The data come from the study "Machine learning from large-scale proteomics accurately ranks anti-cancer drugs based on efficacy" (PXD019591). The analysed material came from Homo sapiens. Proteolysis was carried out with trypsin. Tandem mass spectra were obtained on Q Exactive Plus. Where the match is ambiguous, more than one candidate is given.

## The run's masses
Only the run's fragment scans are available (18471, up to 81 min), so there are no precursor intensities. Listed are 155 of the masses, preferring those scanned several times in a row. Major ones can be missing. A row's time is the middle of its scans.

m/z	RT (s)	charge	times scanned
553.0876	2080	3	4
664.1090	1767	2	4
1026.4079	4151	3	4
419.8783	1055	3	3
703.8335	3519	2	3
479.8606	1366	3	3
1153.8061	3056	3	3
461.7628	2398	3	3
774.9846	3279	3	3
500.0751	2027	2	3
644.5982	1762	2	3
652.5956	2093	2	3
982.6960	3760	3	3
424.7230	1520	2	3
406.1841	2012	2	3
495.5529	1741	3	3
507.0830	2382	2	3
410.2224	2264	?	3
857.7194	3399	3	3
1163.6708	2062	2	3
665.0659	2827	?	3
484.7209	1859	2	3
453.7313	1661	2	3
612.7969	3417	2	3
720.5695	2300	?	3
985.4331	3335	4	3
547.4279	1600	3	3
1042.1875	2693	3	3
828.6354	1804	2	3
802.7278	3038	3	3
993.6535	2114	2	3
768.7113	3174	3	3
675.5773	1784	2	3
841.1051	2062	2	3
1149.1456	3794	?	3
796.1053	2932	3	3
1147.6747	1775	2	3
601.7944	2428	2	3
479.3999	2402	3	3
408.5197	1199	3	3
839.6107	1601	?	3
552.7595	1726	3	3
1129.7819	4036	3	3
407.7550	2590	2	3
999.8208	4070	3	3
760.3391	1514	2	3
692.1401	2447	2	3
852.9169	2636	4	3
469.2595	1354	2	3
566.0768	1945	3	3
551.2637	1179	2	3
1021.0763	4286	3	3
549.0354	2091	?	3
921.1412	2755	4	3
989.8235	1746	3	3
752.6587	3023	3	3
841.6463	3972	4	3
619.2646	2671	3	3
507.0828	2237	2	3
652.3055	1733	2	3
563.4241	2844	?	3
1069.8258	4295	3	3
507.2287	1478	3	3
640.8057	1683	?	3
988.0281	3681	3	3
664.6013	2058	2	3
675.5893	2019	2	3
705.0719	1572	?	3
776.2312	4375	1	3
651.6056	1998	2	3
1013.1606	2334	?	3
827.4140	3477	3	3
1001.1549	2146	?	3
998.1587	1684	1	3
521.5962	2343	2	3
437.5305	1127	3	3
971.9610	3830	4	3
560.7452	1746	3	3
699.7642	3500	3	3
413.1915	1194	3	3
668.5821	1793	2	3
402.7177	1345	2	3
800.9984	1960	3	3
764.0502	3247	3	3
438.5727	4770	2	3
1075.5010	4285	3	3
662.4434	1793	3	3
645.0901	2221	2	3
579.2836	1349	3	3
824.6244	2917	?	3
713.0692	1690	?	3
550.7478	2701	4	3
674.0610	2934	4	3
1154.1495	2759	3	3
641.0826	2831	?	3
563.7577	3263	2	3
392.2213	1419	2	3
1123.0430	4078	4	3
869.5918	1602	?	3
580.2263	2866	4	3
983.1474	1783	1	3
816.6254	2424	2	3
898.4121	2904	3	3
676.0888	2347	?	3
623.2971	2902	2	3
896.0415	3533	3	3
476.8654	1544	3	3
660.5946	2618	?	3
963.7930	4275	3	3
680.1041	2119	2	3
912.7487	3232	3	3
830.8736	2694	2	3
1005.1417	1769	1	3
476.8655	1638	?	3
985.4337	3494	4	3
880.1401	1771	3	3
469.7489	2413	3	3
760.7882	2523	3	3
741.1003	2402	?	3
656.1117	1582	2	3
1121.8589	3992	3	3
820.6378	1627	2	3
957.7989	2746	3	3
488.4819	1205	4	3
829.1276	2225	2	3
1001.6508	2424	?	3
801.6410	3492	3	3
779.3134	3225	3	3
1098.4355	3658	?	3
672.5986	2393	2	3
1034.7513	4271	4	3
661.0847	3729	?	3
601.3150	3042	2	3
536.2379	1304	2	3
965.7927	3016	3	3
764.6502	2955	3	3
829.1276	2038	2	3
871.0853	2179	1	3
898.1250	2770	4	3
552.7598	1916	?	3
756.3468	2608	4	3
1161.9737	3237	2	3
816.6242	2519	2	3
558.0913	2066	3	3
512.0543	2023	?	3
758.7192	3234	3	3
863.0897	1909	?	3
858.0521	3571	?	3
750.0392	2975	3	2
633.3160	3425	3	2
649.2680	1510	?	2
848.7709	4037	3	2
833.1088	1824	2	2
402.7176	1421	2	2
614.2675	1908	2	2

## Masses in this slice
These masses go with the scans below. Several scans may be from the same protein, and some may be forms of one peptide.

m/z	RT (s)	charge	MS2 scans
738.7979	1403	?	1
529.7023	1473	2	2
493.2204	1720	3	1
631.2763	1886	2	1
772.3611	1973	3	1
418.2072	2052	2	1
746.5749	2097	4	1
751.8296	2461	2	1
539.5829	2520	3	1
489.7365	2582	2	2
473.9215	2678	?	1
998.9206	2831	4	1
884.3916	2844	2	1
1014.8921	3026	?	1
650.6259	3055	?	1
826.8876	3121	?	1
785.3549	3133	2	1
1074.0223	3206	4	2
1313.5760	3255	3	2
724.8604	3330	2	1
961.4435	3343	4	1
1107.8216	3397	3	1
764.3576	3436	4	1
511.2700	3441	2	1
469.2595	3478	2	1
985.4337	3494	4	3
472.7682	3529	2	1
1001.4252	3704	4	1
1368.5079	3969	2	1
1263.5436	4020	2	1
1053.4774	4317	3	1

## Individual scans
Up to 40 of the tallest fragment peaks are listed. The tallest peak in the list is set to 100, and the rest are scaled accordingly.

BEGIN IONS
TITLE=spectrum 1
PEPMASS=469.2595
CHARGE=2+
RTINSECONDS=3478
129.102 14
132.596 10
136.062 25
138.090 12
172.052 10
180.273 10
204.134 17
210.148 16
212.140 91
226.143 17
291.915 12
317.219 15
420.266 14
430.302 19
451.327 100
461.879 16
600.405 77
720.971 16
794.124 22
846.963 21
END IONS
Sequences that fit:
- GS[Phospho]IGLLLGK (very strong, 99%)
From: Angiomotin-like protein 1 (AMOTL1, Q8IY63)
Peak labels: 129.102 y1-H2O; 204.134 y2; 317.219 y3; 420.266 precursor-H3PO4^2+; 430.302 y4; 600.405 y6

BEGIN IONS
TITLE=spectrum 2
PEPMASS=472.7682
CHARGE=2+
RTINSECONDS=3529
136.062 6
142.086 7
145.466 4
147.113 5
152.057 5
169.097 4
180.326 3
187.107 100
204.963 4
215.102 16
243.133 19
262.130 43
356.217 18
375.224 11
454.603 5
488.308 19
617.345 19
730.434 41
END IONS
Sequences that fit:
- LEVDIDIK (moderate, 80%)
From: Fibrinogen alpha chain (FGA, P02671), if the peptide is right
Peak labels: 147.113 y1; 243.133 b2; 375.224 y3; 488.308 y4

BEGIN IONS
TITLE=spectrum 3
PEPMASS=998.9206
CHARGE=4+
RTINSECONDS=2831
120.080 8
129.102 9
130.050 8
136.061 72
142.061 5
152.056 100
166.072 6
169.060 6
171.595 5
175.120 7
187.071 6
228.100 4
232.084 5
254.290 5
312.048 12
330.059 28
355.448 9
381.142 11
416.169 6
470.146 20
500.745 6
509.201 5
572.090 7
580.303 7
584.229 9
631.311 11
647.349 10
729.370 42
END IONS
Sequences that fit:
- EGETQGVAFEHES[Phospho]PADFQNSQS[Phospho]PVQDQDKSQLSGR (very weak, 25%)
- EGETQGVAFEHES[Phospho]PADFQNS[Phospho]QSPVQDQDKSQLSGR (very weak, 10%)
- EGET[Phospho]QGVAFEHES[Phospho]PADFQNSQSPVQDQDKSQLSGR (very weak, 10%)
- EGETQGVAFEHESPADFQNS[Phospho]QS[Phospho]PVQDQDKSQLSGR (very weak, 5%)
From: RNA-binding protein 6 (RBM6, P78332), if the peptide is right
Peak labels for the first candidate: 120.080 F immonium; 169.060 b2-H2O; 175.120 y1; 187.071 b2; 584.229 b6-H2O; 631.311 y11^2+; 647.349 y6; 729.370 y13^2+

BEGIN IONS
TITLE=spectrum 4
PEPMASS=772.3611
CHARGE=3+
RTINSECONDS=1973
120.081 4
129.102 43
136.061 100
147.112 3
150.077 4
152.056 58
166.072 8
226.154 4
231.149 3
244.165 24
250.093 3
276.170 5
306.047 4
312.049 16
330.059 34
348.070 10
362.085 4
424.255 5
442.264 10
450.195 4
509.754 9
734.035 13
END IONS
Sequences that fit:
- KFSGFSAKPNNSGEAPSS[Phospho]PTPK (weak, 40%)
- KFSGFSAKPNNSGEAPS[Phospho]SPTPK (very weak, 10%)
From: DNA ligase 3 (LIG3, P49916), if the peptide is right
Peak labels for the first candidate: 120.081 F immonium; 129.102 y1-H2O; 147.112 y1; 226.154 y2-H2O; 244.165 y2; 276.170 b2; 424.255 y4-H2O; 442.264 y4

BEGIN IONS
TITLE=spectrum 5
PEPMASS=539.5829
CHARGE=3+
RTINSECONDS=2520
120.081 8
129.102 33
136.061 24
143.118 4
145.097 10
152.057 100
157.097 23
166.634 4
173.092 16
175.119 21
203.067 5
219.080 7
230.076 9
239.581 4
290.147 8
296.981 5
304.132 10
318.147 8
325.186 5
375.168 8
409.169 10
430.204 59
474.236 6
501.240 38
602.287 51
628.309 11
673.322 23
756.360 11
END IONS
Sequences that fit:
- GVM[Oxidation]AVTAVTATAAS[Phospho]DR (very strong, 99%)
From: Hepatoma-derived growth factor-related protein 2 (HDGFL2, Q7Z4V5)
Peak labels: 129.102 a2; 145.097 internal TA-CO; 157.097 b2; 173.092 internal TA; 175.119 y1; 219.080 internal M[Oxidation]A; 290.147 y2; 304.132 b3; 318.147 internal VM[Oxidation]A; 375.168 b4; 430.204 y4-H3PO4; 474.236 b5; 501.240 y5-H3PO4; 602.287 y6-H3PO4; 628.309 b7-H2O; 673.322 y7-H3PO4

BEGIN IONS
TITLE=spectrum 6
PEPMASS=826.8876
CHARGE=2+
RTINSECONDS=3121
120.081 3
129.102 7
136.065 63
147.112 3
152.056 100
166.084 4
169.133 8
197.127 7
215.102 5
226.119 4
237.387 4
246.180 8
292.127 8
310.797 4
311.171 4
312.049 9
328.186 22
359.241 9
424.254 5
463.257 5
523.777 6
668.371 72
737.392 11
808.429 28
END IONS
Sequences that fit:
- VDLYQQAS[Phospho]PPDALR (strong, 90%)
From: Protein PRRC2A (PRRC2A, P48634)
Peak labels: 215.102 b2; 328.186 b3; 359.241 y3; 668.371 y6; 737.392 y7-H3PO4; 808.429 y8-H3PO4

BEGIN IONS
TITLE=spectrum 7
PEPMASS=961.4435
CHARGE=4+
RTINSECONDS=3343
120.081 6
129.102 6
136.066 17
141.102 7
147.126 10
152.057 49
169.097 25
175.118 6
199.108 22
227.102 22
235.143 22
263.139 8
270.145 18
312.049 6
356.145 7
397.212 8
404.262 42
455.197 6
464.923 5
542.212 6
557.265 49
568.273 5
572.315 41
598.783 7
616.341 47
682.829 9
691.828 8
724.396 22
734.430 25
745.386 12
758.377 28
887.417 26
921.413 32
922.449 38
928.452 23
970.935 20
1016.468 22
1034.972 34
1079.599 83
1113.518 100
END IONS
Sequences that fit:
- YVEPPEMIGPMRPEQFSDEVEPATPEEGEPATQR (strong, 90%)
From: G antigen 13 (GAGE13, Q4V321) (or a close relative)
Peak labels: 120.081 F immonium; 175.118 y1; 235.143 a2; 263.139 b2; 270.145 internal PAT; 356.145 internal PEE; 455.197 internal PPEM; 542.212 internal PEEGE; 557.265 y10^2+; 568.273 b5-H2O; 572.315 y5; 598.783 y11-H2O^2+; 682.829 y13-H2O^2+; 691.828 y13^2+; 758.377 y7; 887.417 y8; 1016.468 b9; 1113.518 b10

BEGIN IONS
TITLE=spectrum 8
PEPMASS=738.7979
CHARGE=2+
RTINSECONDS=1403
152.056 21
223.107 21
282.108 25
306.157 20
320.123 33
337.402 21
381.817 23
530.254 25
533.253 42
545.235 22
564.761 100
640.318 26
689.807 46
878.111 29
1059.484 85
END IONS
Sequences that fit:
- SYS[Phospho]PDGKESPSDK (strong, 90%)
From: Matrin-3 (MATR3, P43243)
Peak labels: 223.107 a2; 320.123 b3-H3PO4; 530.254 y10^2+; 533.253 y5; 564.761 y11-H3PO4^2+; 689.807 precursor-H3PO4^2+; 1059.484 y10

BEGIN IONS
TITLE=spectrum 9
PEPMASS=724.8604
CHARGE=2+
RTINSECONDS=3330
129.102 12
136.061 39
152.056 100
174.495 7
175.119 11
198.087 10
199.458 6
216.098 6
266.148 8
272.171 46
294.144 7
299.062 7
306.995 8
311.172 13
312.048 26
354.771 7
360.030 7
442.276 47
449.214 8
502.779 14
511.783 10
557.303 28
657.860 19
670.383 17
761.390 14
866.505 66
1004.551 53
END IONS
Sequences that fit:
- QSISS[Phospho]PVLDAVPR (moderate, 80%)
- QSIS[Phospho]SPVLDAVPR (very weak, 15%)
From: Serine/arginine repetitive matrix protein 2 (SRRM2, Q9UQ35)
Peak labels for the first candidate: 175.119 y1; 198.087 b2-H2O; 216.098 b2; 272.171 y2; 311.172 b3-H2O; 442.276 y4; 511.783 y10-H3PO4^2+; 557.303 y5; 670.383 y6; 866.505 y8

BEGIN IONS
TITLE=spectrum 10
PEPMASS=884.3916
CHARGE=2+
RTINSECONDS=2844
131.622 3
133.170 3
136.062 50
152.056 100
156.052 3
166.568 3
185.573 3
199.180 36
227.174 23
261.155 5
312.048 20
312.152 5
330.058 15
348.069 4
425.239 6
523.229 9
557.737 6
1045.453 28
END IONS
Sequences that fit:
- LIESLS[Phospho]PDFC[Carbamidomethyl]HQNK (moderate, 80%)
- LIES[Phospho]LSPDFC[Carbamidomethyl]HQNK (very weak, 10%)
From: WD repeat and coiled-coil-containing protein (WDCP, Q9H6R7)
Peak labels for the first candidate: 199.180 a2; 227.174 b2; 261.155 y2; 425.239 b4-H2O; 523.229 y8^2+; 557.737 y9-H3PO4^2+; 1045.453 y8

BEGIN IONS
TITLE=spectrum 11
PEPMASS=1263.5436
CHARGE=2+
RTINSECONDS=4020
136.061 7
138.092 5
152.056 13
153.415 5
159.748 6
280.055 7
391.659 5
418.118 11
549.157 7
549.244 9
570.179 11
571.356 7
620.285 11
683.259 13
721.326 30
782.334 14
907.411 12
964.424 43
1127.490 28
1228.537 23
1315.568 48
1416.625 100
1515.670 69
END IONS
Sequences that fit:
- LVTS[Phospho]PC[Carbamidomethyl]C[Carbamidomethyl]IVTSTYGWTANMER (strong, 85%)
- LVT[Phospho]SPC[Carbamidomethyl]C[Carbamidomethyl]IVTSTYGWTANMER (very weak, 15%)
From: Heat shock protein HSP 90-alpha (HSP90AA1, P07900)
Peak labels for the first candidate: 418.118 internal PC[Carbamidomethyl]C[Carbamidomethyl]; 549.244 y4; 620.285 y5; 721.326 y6; 907.411 y7; 964.424 y8; 1127.490 y9; 1228.537 y10; 1315.568 y11; 1416.625 y12; 1515.670 y13

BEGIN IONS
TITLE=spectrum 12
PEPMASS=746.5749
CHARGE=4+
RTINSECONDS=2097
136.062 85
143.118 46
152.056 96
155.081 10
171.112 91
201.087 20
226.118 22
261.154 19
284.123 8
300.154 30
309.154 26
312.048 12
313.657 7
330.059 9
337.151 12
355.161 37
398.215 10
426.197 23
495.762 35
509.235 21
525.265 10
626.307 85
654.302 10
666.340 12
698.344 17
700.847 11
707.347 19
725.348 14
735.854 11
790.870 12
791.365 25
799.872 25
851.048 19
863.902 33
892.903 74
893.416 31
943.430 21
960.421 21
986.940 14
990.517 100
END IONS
Sequences that fit:
- VAEPGAEATSSTGEES[Phospho]GSEHPPAVPMHNK (moderate, 70%)
- VAEPGAEATSSTGEESGS[Phospho]EHPPAVPMHNK (very weak, 25%)
From: Ribosomal RNA processing protein 1 homolog B (RRP1B, Q14684)
Peak labels for the first candidate: 143.118 a2; 155.081 internal PG; 171.112 b2; 201.087 internal AE; 226.118 internal PGA; 261.154 y2; 284.123 internal EPG; 300.154 b3; 313.657 y5^2+; 355.161 internal AEPG; 398.215 y3; 426.197 internal PGAEA; 495.762 y9^2+; 525.265 b6; 626.307 y5; 654.302 b7; 725.348 b8; 799.872 y15-H3PO4^2+; 892.903 y17-H3PO4^2+; 943.430 y18-H3PO4^2+; 986.940 y19-H3PO4^2+; 990.517 y9

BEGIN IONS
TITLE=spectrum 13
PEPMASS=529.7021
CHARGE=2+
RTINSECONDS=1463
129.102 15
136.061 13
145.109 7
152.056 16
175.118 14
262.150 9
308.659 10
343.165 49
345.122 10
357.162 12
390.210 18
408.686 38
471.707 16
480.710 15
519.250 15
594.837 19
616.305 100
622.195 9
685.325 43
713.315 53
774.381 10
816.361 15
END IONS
Sequences that fit:
- SGMS[Phospho]PEQSR (very strong, 99%)
From: Serine/arginine repetitive matrix protein 2 (SRRM2, Q9UQ35)
Peak labels: 175.118 y1; 262.150 y2; 308.659 y5^2+; 343.165 y6-H3PO4^2+; 345.122 b4-H3PO4; 390.210 y3; 408.686 y7-H3PO4^2+; 480.710 precursor-H3PO4^2+; 519.250 y4; 616.305 y5; 685.325 y6-H3PO4; 816.361 y7-H3PO4

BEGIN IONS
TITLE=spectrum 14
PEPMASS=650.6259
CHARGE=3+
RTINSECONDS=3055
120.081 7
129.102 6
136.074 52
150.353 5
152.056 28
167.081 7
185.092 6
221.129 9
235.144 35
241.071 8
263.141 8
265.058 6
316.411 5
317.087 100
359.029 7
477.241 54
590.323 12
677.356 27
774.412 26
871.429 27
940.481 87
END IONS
Sequences that fit:
- VYTFTDNAPS[Phospho]PSIGSASR (strong, 90%)
From: Zinc finger protein 608 (ZNF608, Q9ULD9)
Peak labels: 120.081 F immonium; 136.074 Y immonium; 167.081 internal PS-H2O; 185.092 internal PS; 235.144 a2; 263.141 b2; 265.058 internal PS[Phospho]; 477.241 y5; 590.323 y6; 677.356 y7; 774.412 y8; 940.481 y10-H3PO4

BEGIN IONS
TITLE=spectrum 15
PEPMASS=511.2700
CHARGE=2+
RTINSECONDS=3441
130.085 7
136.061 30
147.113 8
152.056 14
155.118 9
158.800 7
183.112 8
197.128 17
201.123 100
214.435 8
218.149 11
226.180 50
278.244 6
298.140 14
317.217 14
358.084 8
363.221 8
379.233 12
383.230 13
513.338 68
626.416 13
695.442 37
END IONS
Sequences that fit:
- DLS[Phospho]LPVVAK (very strong, 99%)
From: Zinc finger imprinted 2 (ZIM2, Q9NZV7) (or a close relative)
Peak labels: 130.085 y1-NH3; 147.113 y1; 197.128 internal PV; 201.123 a2; 218.149 y2; 298.140 b3-H3PO4; 317.217 y3; 513.338 y5; 626.416 y6; 695.442 y7-H3PO4

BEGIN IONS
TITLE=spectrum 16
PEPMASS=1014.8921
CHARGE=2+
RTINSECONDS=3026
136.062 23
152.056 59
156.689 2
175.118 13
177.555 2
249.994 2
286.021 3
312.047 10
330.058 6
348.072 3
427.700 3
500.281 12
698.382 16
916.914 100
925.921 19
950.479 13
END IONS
Sequences that fit:
- MS[Phospho]C[Carbamidomethyl]FSRPSMS[Phospho]PTPLDR (very weak, 20%)
- MSC[Carbamidomethyl]FS[Phospho]RPSMS[Phospho]PTPLDR (very weak, 15%)
- MSC[Carbamidomethyl]FSRPS[Phospho]MS[Phospho]PTPLDR (very weak, 10%)
From: Serine/arginine repetitive matrix protein 2 (SRRM2, Q9UQ35), if the peptide is right
Peak labels for the first candidate: 175.118 y1; 500.281 y4; 698.382 y6

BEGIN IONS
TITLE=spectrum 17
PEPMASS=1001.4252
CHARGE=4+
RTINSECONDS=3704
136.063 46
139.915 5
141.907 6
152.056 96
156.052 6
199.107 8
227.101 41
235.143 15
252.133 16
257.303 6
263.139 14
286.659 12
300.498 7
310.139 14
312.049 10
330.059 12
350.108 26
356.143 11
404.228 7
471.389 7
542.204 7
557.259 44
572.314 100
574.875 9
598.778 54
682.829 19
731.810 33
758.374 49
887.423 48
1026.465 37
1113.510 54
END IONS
Compared with scan 7, the neutral mass is about 159.93 Da heavier. Recurring here: that scan's b2, b10, y5, y7, y8 and y10^2+.
Sequences that fit:
- YVEPPEMIGPMRPEQFS[Phospho]DEVEPAT[Phospho]PEEGEPATQR (strong, 90%)
From: G antigen 13 (GAGE13, Q4V321) (or a close relative)
Peak labels: 199.107 internal EP-CO; 227.101 internal EP; 235.143 a2; 263.139 b2; 286.659 y5^2+; 350.108 internal PAT[Phospho]; 356.143 internal PEE; 404.228 y3; 542.204 internal PEEGE; 557.259 y10^2+; 572.314 y5; 598.778 y11-H3PO4^2+; 682.829 y13-H3PO4^2+; 731.810 y13^2+; 758.374 y7; 887.423 y8; 1113.510 b10

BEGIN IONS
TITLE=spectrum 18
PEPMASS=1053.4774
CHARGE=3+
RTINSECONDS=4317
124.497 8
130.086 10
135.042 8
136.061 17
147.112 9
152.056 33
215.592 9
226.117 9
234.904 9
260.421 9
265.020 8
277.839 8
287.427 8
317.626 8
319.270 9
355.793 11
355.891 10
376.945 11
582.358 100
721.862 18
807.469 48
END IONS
Sequences that fit: no confident match

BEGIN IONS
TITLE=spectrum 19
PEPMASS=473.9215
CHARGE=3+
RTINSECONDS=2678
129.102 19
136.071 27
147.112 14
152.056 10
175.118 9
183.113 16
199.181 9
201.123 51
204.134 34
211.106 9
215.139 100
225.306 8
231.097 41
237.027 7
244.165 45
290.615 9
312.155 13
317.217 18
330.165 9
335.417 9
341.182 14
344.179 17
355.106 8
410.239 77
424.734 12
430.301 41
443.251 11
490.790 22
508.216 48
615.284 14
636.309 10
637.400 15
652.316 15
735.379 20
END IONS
Sequences that fit:
- LEVTEIVKPS[Phospho]PK (very strong, 99%)
From: E3 ubiquitin-protein ligase RBBP6 (RBBP6, Q7Z6E9)
Peak labels: 129.102 y1-H2O; 147.112 y1; 183.113 internal VT-H2O; 201.123 internal VT; 215.139 a2; 231.097 internal TE; 244.165 y2; 312.155 internal EVT-H2O; 330.165 internal EVT; 344.179 internal TEI; 410.239 y4-H3PO4; 424.734 y7^2+; 443.251 b4; 490.790 y9-H3PO4^2+; 508.216 y4; 636.309 y5; 637.400 y6-H3PO4; 735.379 y6

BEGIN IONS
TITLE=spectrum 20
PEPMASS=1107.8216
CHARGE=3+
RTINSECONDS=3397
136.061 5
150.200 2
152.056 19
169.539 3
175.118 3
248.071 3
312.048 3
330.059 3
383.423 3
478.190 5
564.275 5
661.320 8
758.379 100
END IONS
Sequences that fit:
- AYDGAGQPSAAYLSMSQGAVANANST[Phospho]PPPYER (very weak, 25%)
- AYDGAGQPSAAYLSMSQGAVANANS[Phospho]TPPPYER (very weak, 15%)
- AYDGAGQPSAAY[Phospho]LSMSQGAVANANSTPPPYER (very weak, 5%)
From: RNA-binding protein 14 (RBM14, Q96PK6), if the peptide is right
Peak labels for the first candidate: 175.118 y1; 478.190 b5; 564.275 y4; 661.320 y5; 758.379 y6

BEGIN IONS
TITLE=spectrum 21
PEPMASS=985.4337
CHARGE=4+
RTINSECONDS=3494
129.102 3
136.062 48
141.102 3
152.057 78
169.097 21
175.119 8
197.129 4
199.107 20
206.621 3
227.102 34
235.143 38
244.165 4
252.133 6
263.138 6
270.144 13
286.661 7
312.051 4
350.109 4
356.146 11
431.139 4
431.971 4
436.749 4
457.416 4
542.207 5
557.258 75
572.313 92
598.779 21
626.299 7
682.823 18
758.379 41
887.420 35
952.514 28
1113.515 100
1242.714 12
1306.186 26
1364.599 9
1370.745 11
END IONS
Compared with scan 17, this peptide measures about 63.97 Da lighter. Shared peaks include scan 17's b2, b10, y5, y5^2+, y7, y8 and y10^2+.
Sequences that fit:
- YVEPPEMIGPM[Oxidation]RPEQFSDEVEPAT[Phospho]PEEGEPATQR (strong, 90%)
From: G antigen 13 (GAGE13, Q4V321) (or a close relative)
Peak labels: 141.102 internal PA-CO; 169.097 internal PA; 175.119 y1; 199.107 internal EP-CO; 227.102 internal EP; 235.143 a2; 252.133 internal PAT-H2O; 263.138 b2; 270.144 internal PAT; 286.661 y5^2+; 350.109 internal PAT[Phospho]; 356.146 internal PEE; 542.207 internal PEEGE; 557.258 y10^2+; 572.313 y5; 598.779 y11-H3PO4^2+; 682.823 y13-H3PO4^2+; 758.379 y7; 887.420 y8; 1113.515 b10; 1364.599 b24-H3PO4^2+

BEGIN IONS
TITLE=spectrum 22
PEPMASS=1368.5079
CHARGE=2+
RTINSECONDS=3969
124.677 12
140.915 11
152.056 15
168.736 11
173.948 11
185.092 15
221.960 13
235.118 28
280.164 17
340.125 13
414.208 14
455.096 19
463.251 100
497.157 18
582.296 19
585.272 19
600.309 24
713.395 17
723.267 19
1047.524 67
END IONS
Sequences that fit:
- SGVSS[Phospho]DNEDDDDEEDGNYLHPSLF (very weak, 25%)
- SGVS[Phospho]SDNEDDDDEEDGNYLHPSLF (very weak, 25%)
- S[Phospho]GVSSDNEDDDDEEDGNYLHPSLF (very weak, 10%)
From: Splicing factor, suppressor of white-apricot homolog (SFSWAP, Q12872), if the peptide is right
Peak labels for the first candidate: 185.092 internal PS; 235.118 internal HP; 463.251 y4; 582.296 y5-H2O; 600.309 y5; 713.395 y6; 1047.524 y9

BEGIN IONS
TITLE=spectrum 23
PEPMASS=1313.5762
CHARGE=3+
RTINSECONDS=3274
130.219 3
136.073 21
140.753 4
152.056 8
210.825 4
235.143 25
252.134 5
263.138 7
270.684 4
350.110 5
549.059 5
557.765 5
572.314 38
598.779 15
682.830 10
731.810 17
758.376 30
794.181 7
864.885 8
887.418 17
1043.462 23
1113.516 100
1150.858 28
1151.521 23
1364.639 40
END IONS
Sequences that fit:
- YVEPPEM[Oxidation]IGPMRPEQFSDEVEPAT[Phospho]PEEGEPATQR (very weak, 30%)
- YVEPPEMIGPM[Oxidation]RPEQFSDEVEPAT[Phospho]PEEGEPATQR (very weak, 30%)
From: G antigen 13 (GAGE13, Q4V321) (or a close relative), if the peptide is right
Peak labels for the first candidate: 136.073 Y immonium; 235.143 a2; 263.138 b2; 350.110 internal PAT[Phospho]; 572.314 y5; 598.779 y11-H3PO4^2+; 682.830 y13-H3PO4^2+; 731.810 y13^2+; 758.376 y7; 887.418 y8; 1113.516 y10; 1364.639 y13-H3PO4

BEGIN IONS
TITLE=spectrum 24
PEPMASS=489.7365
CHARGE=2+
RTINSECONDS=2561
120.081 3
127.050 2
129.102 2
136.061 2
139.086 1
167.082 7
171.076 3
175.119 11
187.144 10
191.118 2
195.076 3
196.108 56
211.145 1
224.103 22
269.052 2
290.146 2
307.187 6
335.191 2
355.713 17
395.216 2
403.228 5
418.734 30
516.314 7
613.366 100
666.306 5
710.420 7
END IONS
Sequences that fit:
- TS[Phospho]PPLLDR (moderate, 75%)
- T[Phospho]SPPLLDR (very weak, 20%)
From: Serine/arginine repetitive matrix protein 2 (SRRM2, Q9UQ35)
Peak labels for the first candidate: 171.076 b2-H3PO4; 175.119 y1; 211.145 internal PL; 269.052 b2; 290.146 y2; 307.187 y5^2+; 355.713 y6^2+; 403.228 y3; 516.314 y4; 613.366 y5; 710.420 y6

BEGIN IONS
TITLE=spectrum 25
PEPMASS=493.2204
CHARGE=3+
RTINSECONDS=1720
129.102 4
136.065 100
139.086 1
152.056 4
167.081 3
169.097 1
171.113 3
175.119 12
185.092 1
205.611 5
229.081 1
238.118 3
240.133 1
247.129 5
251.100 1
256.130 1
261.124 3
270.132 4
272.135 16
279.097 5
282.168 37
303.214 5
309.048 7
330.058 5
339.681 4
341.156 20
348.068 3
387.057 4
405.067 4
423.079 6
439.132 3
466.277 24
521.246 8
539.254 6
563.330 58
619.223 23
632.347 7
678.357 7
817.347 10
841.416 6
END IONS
Sequences that fit:
- RDS[Phospho]PTYDPYKR (very strong, 99%)
From: CLK4-associating serine/arginine rich protein (CLASRP, Q8N2M8)
Peak labels: 175.119 y1; 251.100 internal YD-CO; 261.124 internal PY; 270.132 b5-H3PO4^2+; 272.135 b2; 279.097 internal YD; 282.168 y4^2+; 303.214 y2; 339.681 y5^2+; 341.156 b3-H3PO4; 439.132 b3; 466.277 y3; 539.254 b5-H3PO4; 563.330 y4; 619.223 b5-H2O; 678.357 y5; 817.347 b7-H3PO4; 841.416 y6

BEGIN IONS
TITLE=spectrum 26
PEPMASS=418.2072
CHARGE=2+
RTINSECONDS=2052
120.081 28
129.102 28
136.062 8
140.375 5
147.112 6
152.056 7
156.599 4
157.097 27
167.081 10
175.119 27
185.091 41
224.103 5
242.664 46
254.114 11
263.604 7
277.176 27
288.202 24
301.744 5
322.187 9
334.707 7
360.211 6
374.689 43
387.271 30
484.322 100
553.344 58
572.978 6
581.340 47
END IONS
Sequences that fit:
- SPS[Phospho]PVLR (very strong, 99%)
From: Eukaryotic translation initiation factor 4 gamma 3 (EIF4G3, O43432)
Peak labels: 157.097 a2; 167.081 b2-H2O; 175.119 y1; 185.091 b2; 242.664 y4^2+; 254.114 b3-H3PO4; 277.176 y5-H3PO4^2+; 288.202 y2; 374.689 y6^2+; 387.271 y3; 484.322 y4; 553.344 y5-H3PO4

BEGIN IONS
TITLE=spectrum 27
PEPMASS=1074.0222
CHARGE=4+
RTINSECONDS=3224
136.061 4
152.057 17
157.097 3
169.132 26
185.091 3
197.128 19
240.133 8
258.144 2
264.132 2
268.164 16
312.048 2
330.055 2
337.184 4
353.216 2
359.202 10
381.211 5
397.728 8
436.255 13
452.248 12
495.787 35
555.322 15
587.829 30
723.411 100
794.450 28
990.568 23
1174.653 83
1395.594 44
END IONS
Sequences that fit: unidentified

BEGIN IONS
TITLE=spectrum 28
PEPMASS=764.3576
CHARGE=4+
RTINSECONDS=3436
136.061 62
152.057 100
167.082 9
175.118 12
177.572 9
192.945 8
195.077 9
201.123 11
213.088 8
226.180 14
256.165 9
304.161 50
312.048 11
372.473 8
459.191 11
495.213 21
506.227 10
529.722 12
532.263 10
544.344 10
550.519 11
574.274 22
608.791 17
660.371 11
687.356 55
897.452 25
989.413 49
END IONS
Sequences that fit:
- AHLDHIPDYTPPLLTTIS[Phospho]PEQESDER (moderate, 75%)
- AHLDHIPDYT[Phospho]PPLLTTISPEQESDER (very weak, 5%)
From: CLK4-associating serine/arginine rich protein (CLASRP, Q8N2M8), if the peptide is right
Peak labels for the first candidate: 175.118 y1; 213.088 internal PD; 304.161 y2; 495.213 y8^2+; 506.227 y4; 529.722 y9-H3PO4^2+; 574.274 b5; 687.356 b6; 897.452 y16-H3PO4^2+; 989.413 y8

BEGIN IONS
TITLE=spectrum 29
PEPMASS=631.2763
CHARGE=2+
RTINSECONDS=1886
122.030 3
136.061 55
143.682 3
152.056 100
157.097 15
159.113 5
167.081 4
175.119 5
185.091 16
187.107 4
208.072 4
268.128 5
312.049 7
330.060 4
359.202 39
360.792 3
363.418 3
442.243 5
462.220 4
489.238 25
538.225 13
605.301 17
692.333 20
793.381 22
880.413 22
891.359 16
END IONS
Sequences that fit:
- VSPSTSYT[Phospho]PSR (very strong, 98%)
From: Mini-chromosome maintenance complex-binding protein (MCMBP, Q9BTE3)
Peak labels: 157.097 internal SP-CO; 159.113 a2; 167.081 internal SP-H2O; 175.119 y1; 185.091 internal SP; 187.107 b2; 359.202 y3; 442.243 y4-H3PO4; 489.238 y9-H3PO4^2+; 538.225 y9^2+; 605.301 y5-H3PO4; 692.333 y6-H3PO4; 793.381 y7-H3PO4; 880.413 y8-H3PO4; 891.359 y7

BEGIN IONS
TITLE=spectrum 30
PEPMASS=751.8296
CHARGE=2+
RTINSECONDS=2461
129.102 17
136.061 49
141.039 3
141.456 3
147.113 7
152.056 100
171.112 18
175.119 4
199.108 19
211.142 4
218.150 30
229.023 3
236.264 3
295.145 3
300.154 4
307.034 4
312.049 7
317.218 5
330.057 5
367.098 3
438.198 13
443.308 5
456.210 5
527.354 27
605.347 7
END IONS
Sequences that fit:
- TPTSS[Phospho]PASS[Phospho]PLVAK (weak, 55%)
- TPTS[Phospho]SPASS[Phospho]PLVAK (very weak, 20%)
- TPTSS[Phospho]PAS[Phospho]SPLVAK (very weak, 10%)
- TPTS[Phospho]SPAS[Phospho]SPLVAK (very weak, 5%)
From: Ribosomal RNA processing protein 1 homolog B (RRP1B, Q14684)
Peak labels for the first candidate: 129.102 y1-H2O; 147.113 y1; 171.112 a2; 199.108 b2; 218.150 y2; 300.154 b3; 317.218 y3; 456.210 b5-H3PO4; 527.354 y5

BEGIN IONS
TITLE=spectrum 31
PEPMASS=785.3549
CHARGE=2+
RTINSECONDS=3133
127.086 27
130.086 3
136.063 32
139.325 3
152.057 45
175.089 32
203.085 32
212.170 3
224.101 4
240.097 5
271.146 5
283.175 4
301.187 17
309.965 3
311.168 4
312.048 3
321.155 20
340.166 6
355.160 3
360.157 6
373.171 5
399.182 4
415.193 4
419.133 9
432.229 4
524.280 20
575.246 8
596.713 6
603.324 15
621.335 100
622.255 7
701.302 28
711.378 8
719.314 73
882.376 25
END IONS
Sequences that fit:
- AMLDSGIYPPGS[Phospho]PGK (strong, 90%)
From: SNARE-associated protein Snapin (SNAPIN, O95295)
Peak labels: 130.086 y1-NH3; 175.089 a2; 203.085 b2; 283.175 y3-H2O; 301.187 y3; 311.168 y7-H3PO4^2+; 360.157 y7^2+; 373.171 internal LDSG; 419.133 internal PPGS[Phospho]; 524.280 y6-H3PO4; 575.246 b6; 621.335 y7-H3PO4; 622.255 y6; 701.302 y7-H2O; 719.314 y7; 882.376 y8

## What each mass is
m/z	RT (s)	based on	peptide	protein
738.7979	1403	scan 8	SYS[Phospho]PDGKESPSDK	MATR3
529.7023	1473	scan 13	SGMS[Phospho]PEQSR	SRRM2
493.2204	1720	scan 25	RDS[Phospho]PTYDPYKR	CLASRP
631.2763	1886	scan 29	VSPSTSYT[Phospho]PSR	MCMBP
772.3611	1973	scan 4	KFSGFSAKPNNSGEAPSS[Phospho]PTPK (only a guess)	LIG3, if the peptide is right
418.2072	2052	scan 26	SPS[Phospho]PVLR	EIF4G3
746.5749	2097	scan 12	VAEPGAEATSSTGEES[Phospho]GSEHPPAVPMHNK (site uncertain)	RRP1B
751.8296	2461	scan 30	TPTSS[Phospho]PASS[Phospho]PLVAK (site uncertain)	RRP1B
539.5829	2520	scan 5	GVM[Oxidation]AVTAVTATAAS[Phospho]DR	HDGFL2
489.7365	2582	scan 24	TS[Phospho]PPLLDR (site uncertain)	SRRM2
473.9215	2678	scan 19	LEVTEIVKPS[Phospho]PK	RBBP6
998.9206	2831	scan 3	EGETQGVAFEHES[Phospho]PADFQNSQS[Phospho]PVQDQDKSQLSGR (only a guess)	RBM6, if the peptide is right
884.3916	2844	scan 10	LIESLS[Phospho]PDFC[Carbamidomethyl]HQNK (site uncertain)	WDCP
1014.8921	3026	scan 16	MS[Phospho]C[Carbamidomethyl]FSRPSMS[Phospho]PTPLDR (only a guess)	SRRM2, if the peptide is right
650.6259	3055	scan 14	VYTFTDNAPS[Phospho]PSIGSASR	ZNF608
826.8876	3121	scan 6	VDLYQQAS[Phospho]PPDALR	PRRC2A
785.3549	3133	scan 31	AMLDSGIYPPGS[Phospho]PGK	SNAPIN
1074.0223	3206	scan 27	not assigned	-
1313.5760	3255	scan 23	YVEPPEM[Oxidation]IGPMRPEQFSDEVEPAT[Phospho]PEEGEPATQR (only a guess)	GAGE13 (or a close relative), if the peptide is right
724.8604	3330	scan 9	QSISS[Phospho]PVLDAVPR (site uncertain)	SRRM2
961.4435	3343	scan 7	YVEPPEMIGPMRPEQFSDEVEPATPEEGEPATQR	GAGE13 (or a close relative)
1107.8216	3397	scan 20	AYDGAGQPSAAYLSMSQGAVANANST[Phospho]PPPYER (only a guess)	RBM14, if the peptide is right
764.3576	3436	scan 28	AHLDHIPDYTPPLLTTIS[Phospho]PEQESDER (uncertain)	CLASRP, if the peptide is right
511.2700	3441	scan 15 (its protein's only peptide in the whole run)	DLS[Phospho]LPVVAK	ZIM2 (or a close relative) (rests on one peptide)
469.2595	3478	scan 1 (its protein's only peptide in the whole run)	GS[Phospho]IGLLLGK	AMOTL1 (rests on one peptide)
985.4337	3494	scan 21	YVEPPEMIGPM[Oxidation]RPEQFSDEVEPAT[Phospho]PEEGEPATQR	GAGE13 (or a close relative)
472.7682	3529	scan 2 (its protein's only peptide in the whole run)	LEVDIDIK (uncertain)	FGA, if the peptide is right (rests on one peptide)
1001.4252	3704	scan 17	YVEPPEMIGPMRPEQFS[Phospho]DEVEPAT[Phospho]PEEGEPATQR	GAGE13 (or a close relative)
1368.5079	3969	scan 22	SGVSS[Phospho]DNEDDDDEEDGNYLHPSLF (only a guess)	SFSWAP, if the peptide is right
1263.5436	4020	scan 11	LVTS[Phospho]PC[Carbamidomethyl]C[Carbamidomethyl]IVTSTYGWTANMER (site uncertain)	HSP90AA1
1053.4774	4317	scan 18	not assigned	-

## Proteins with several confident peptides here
- Scans 9, 13 and 24: 3 peptides of Serine/arginine repetitive matrix protein 2 (SRRM2, Q9UQ35). These scans cover residues 1129-1137, 1400-1412 and 2397-2404 of its 2752 residues. Scan 16 may belong here too.
- Scans 12 and 30: 2 peptides of Ribosomal RNA processing protein 1 homolog B (RRP1B, Q14684). These scans cover residues 443-471 and 728-741 of its 758 residues.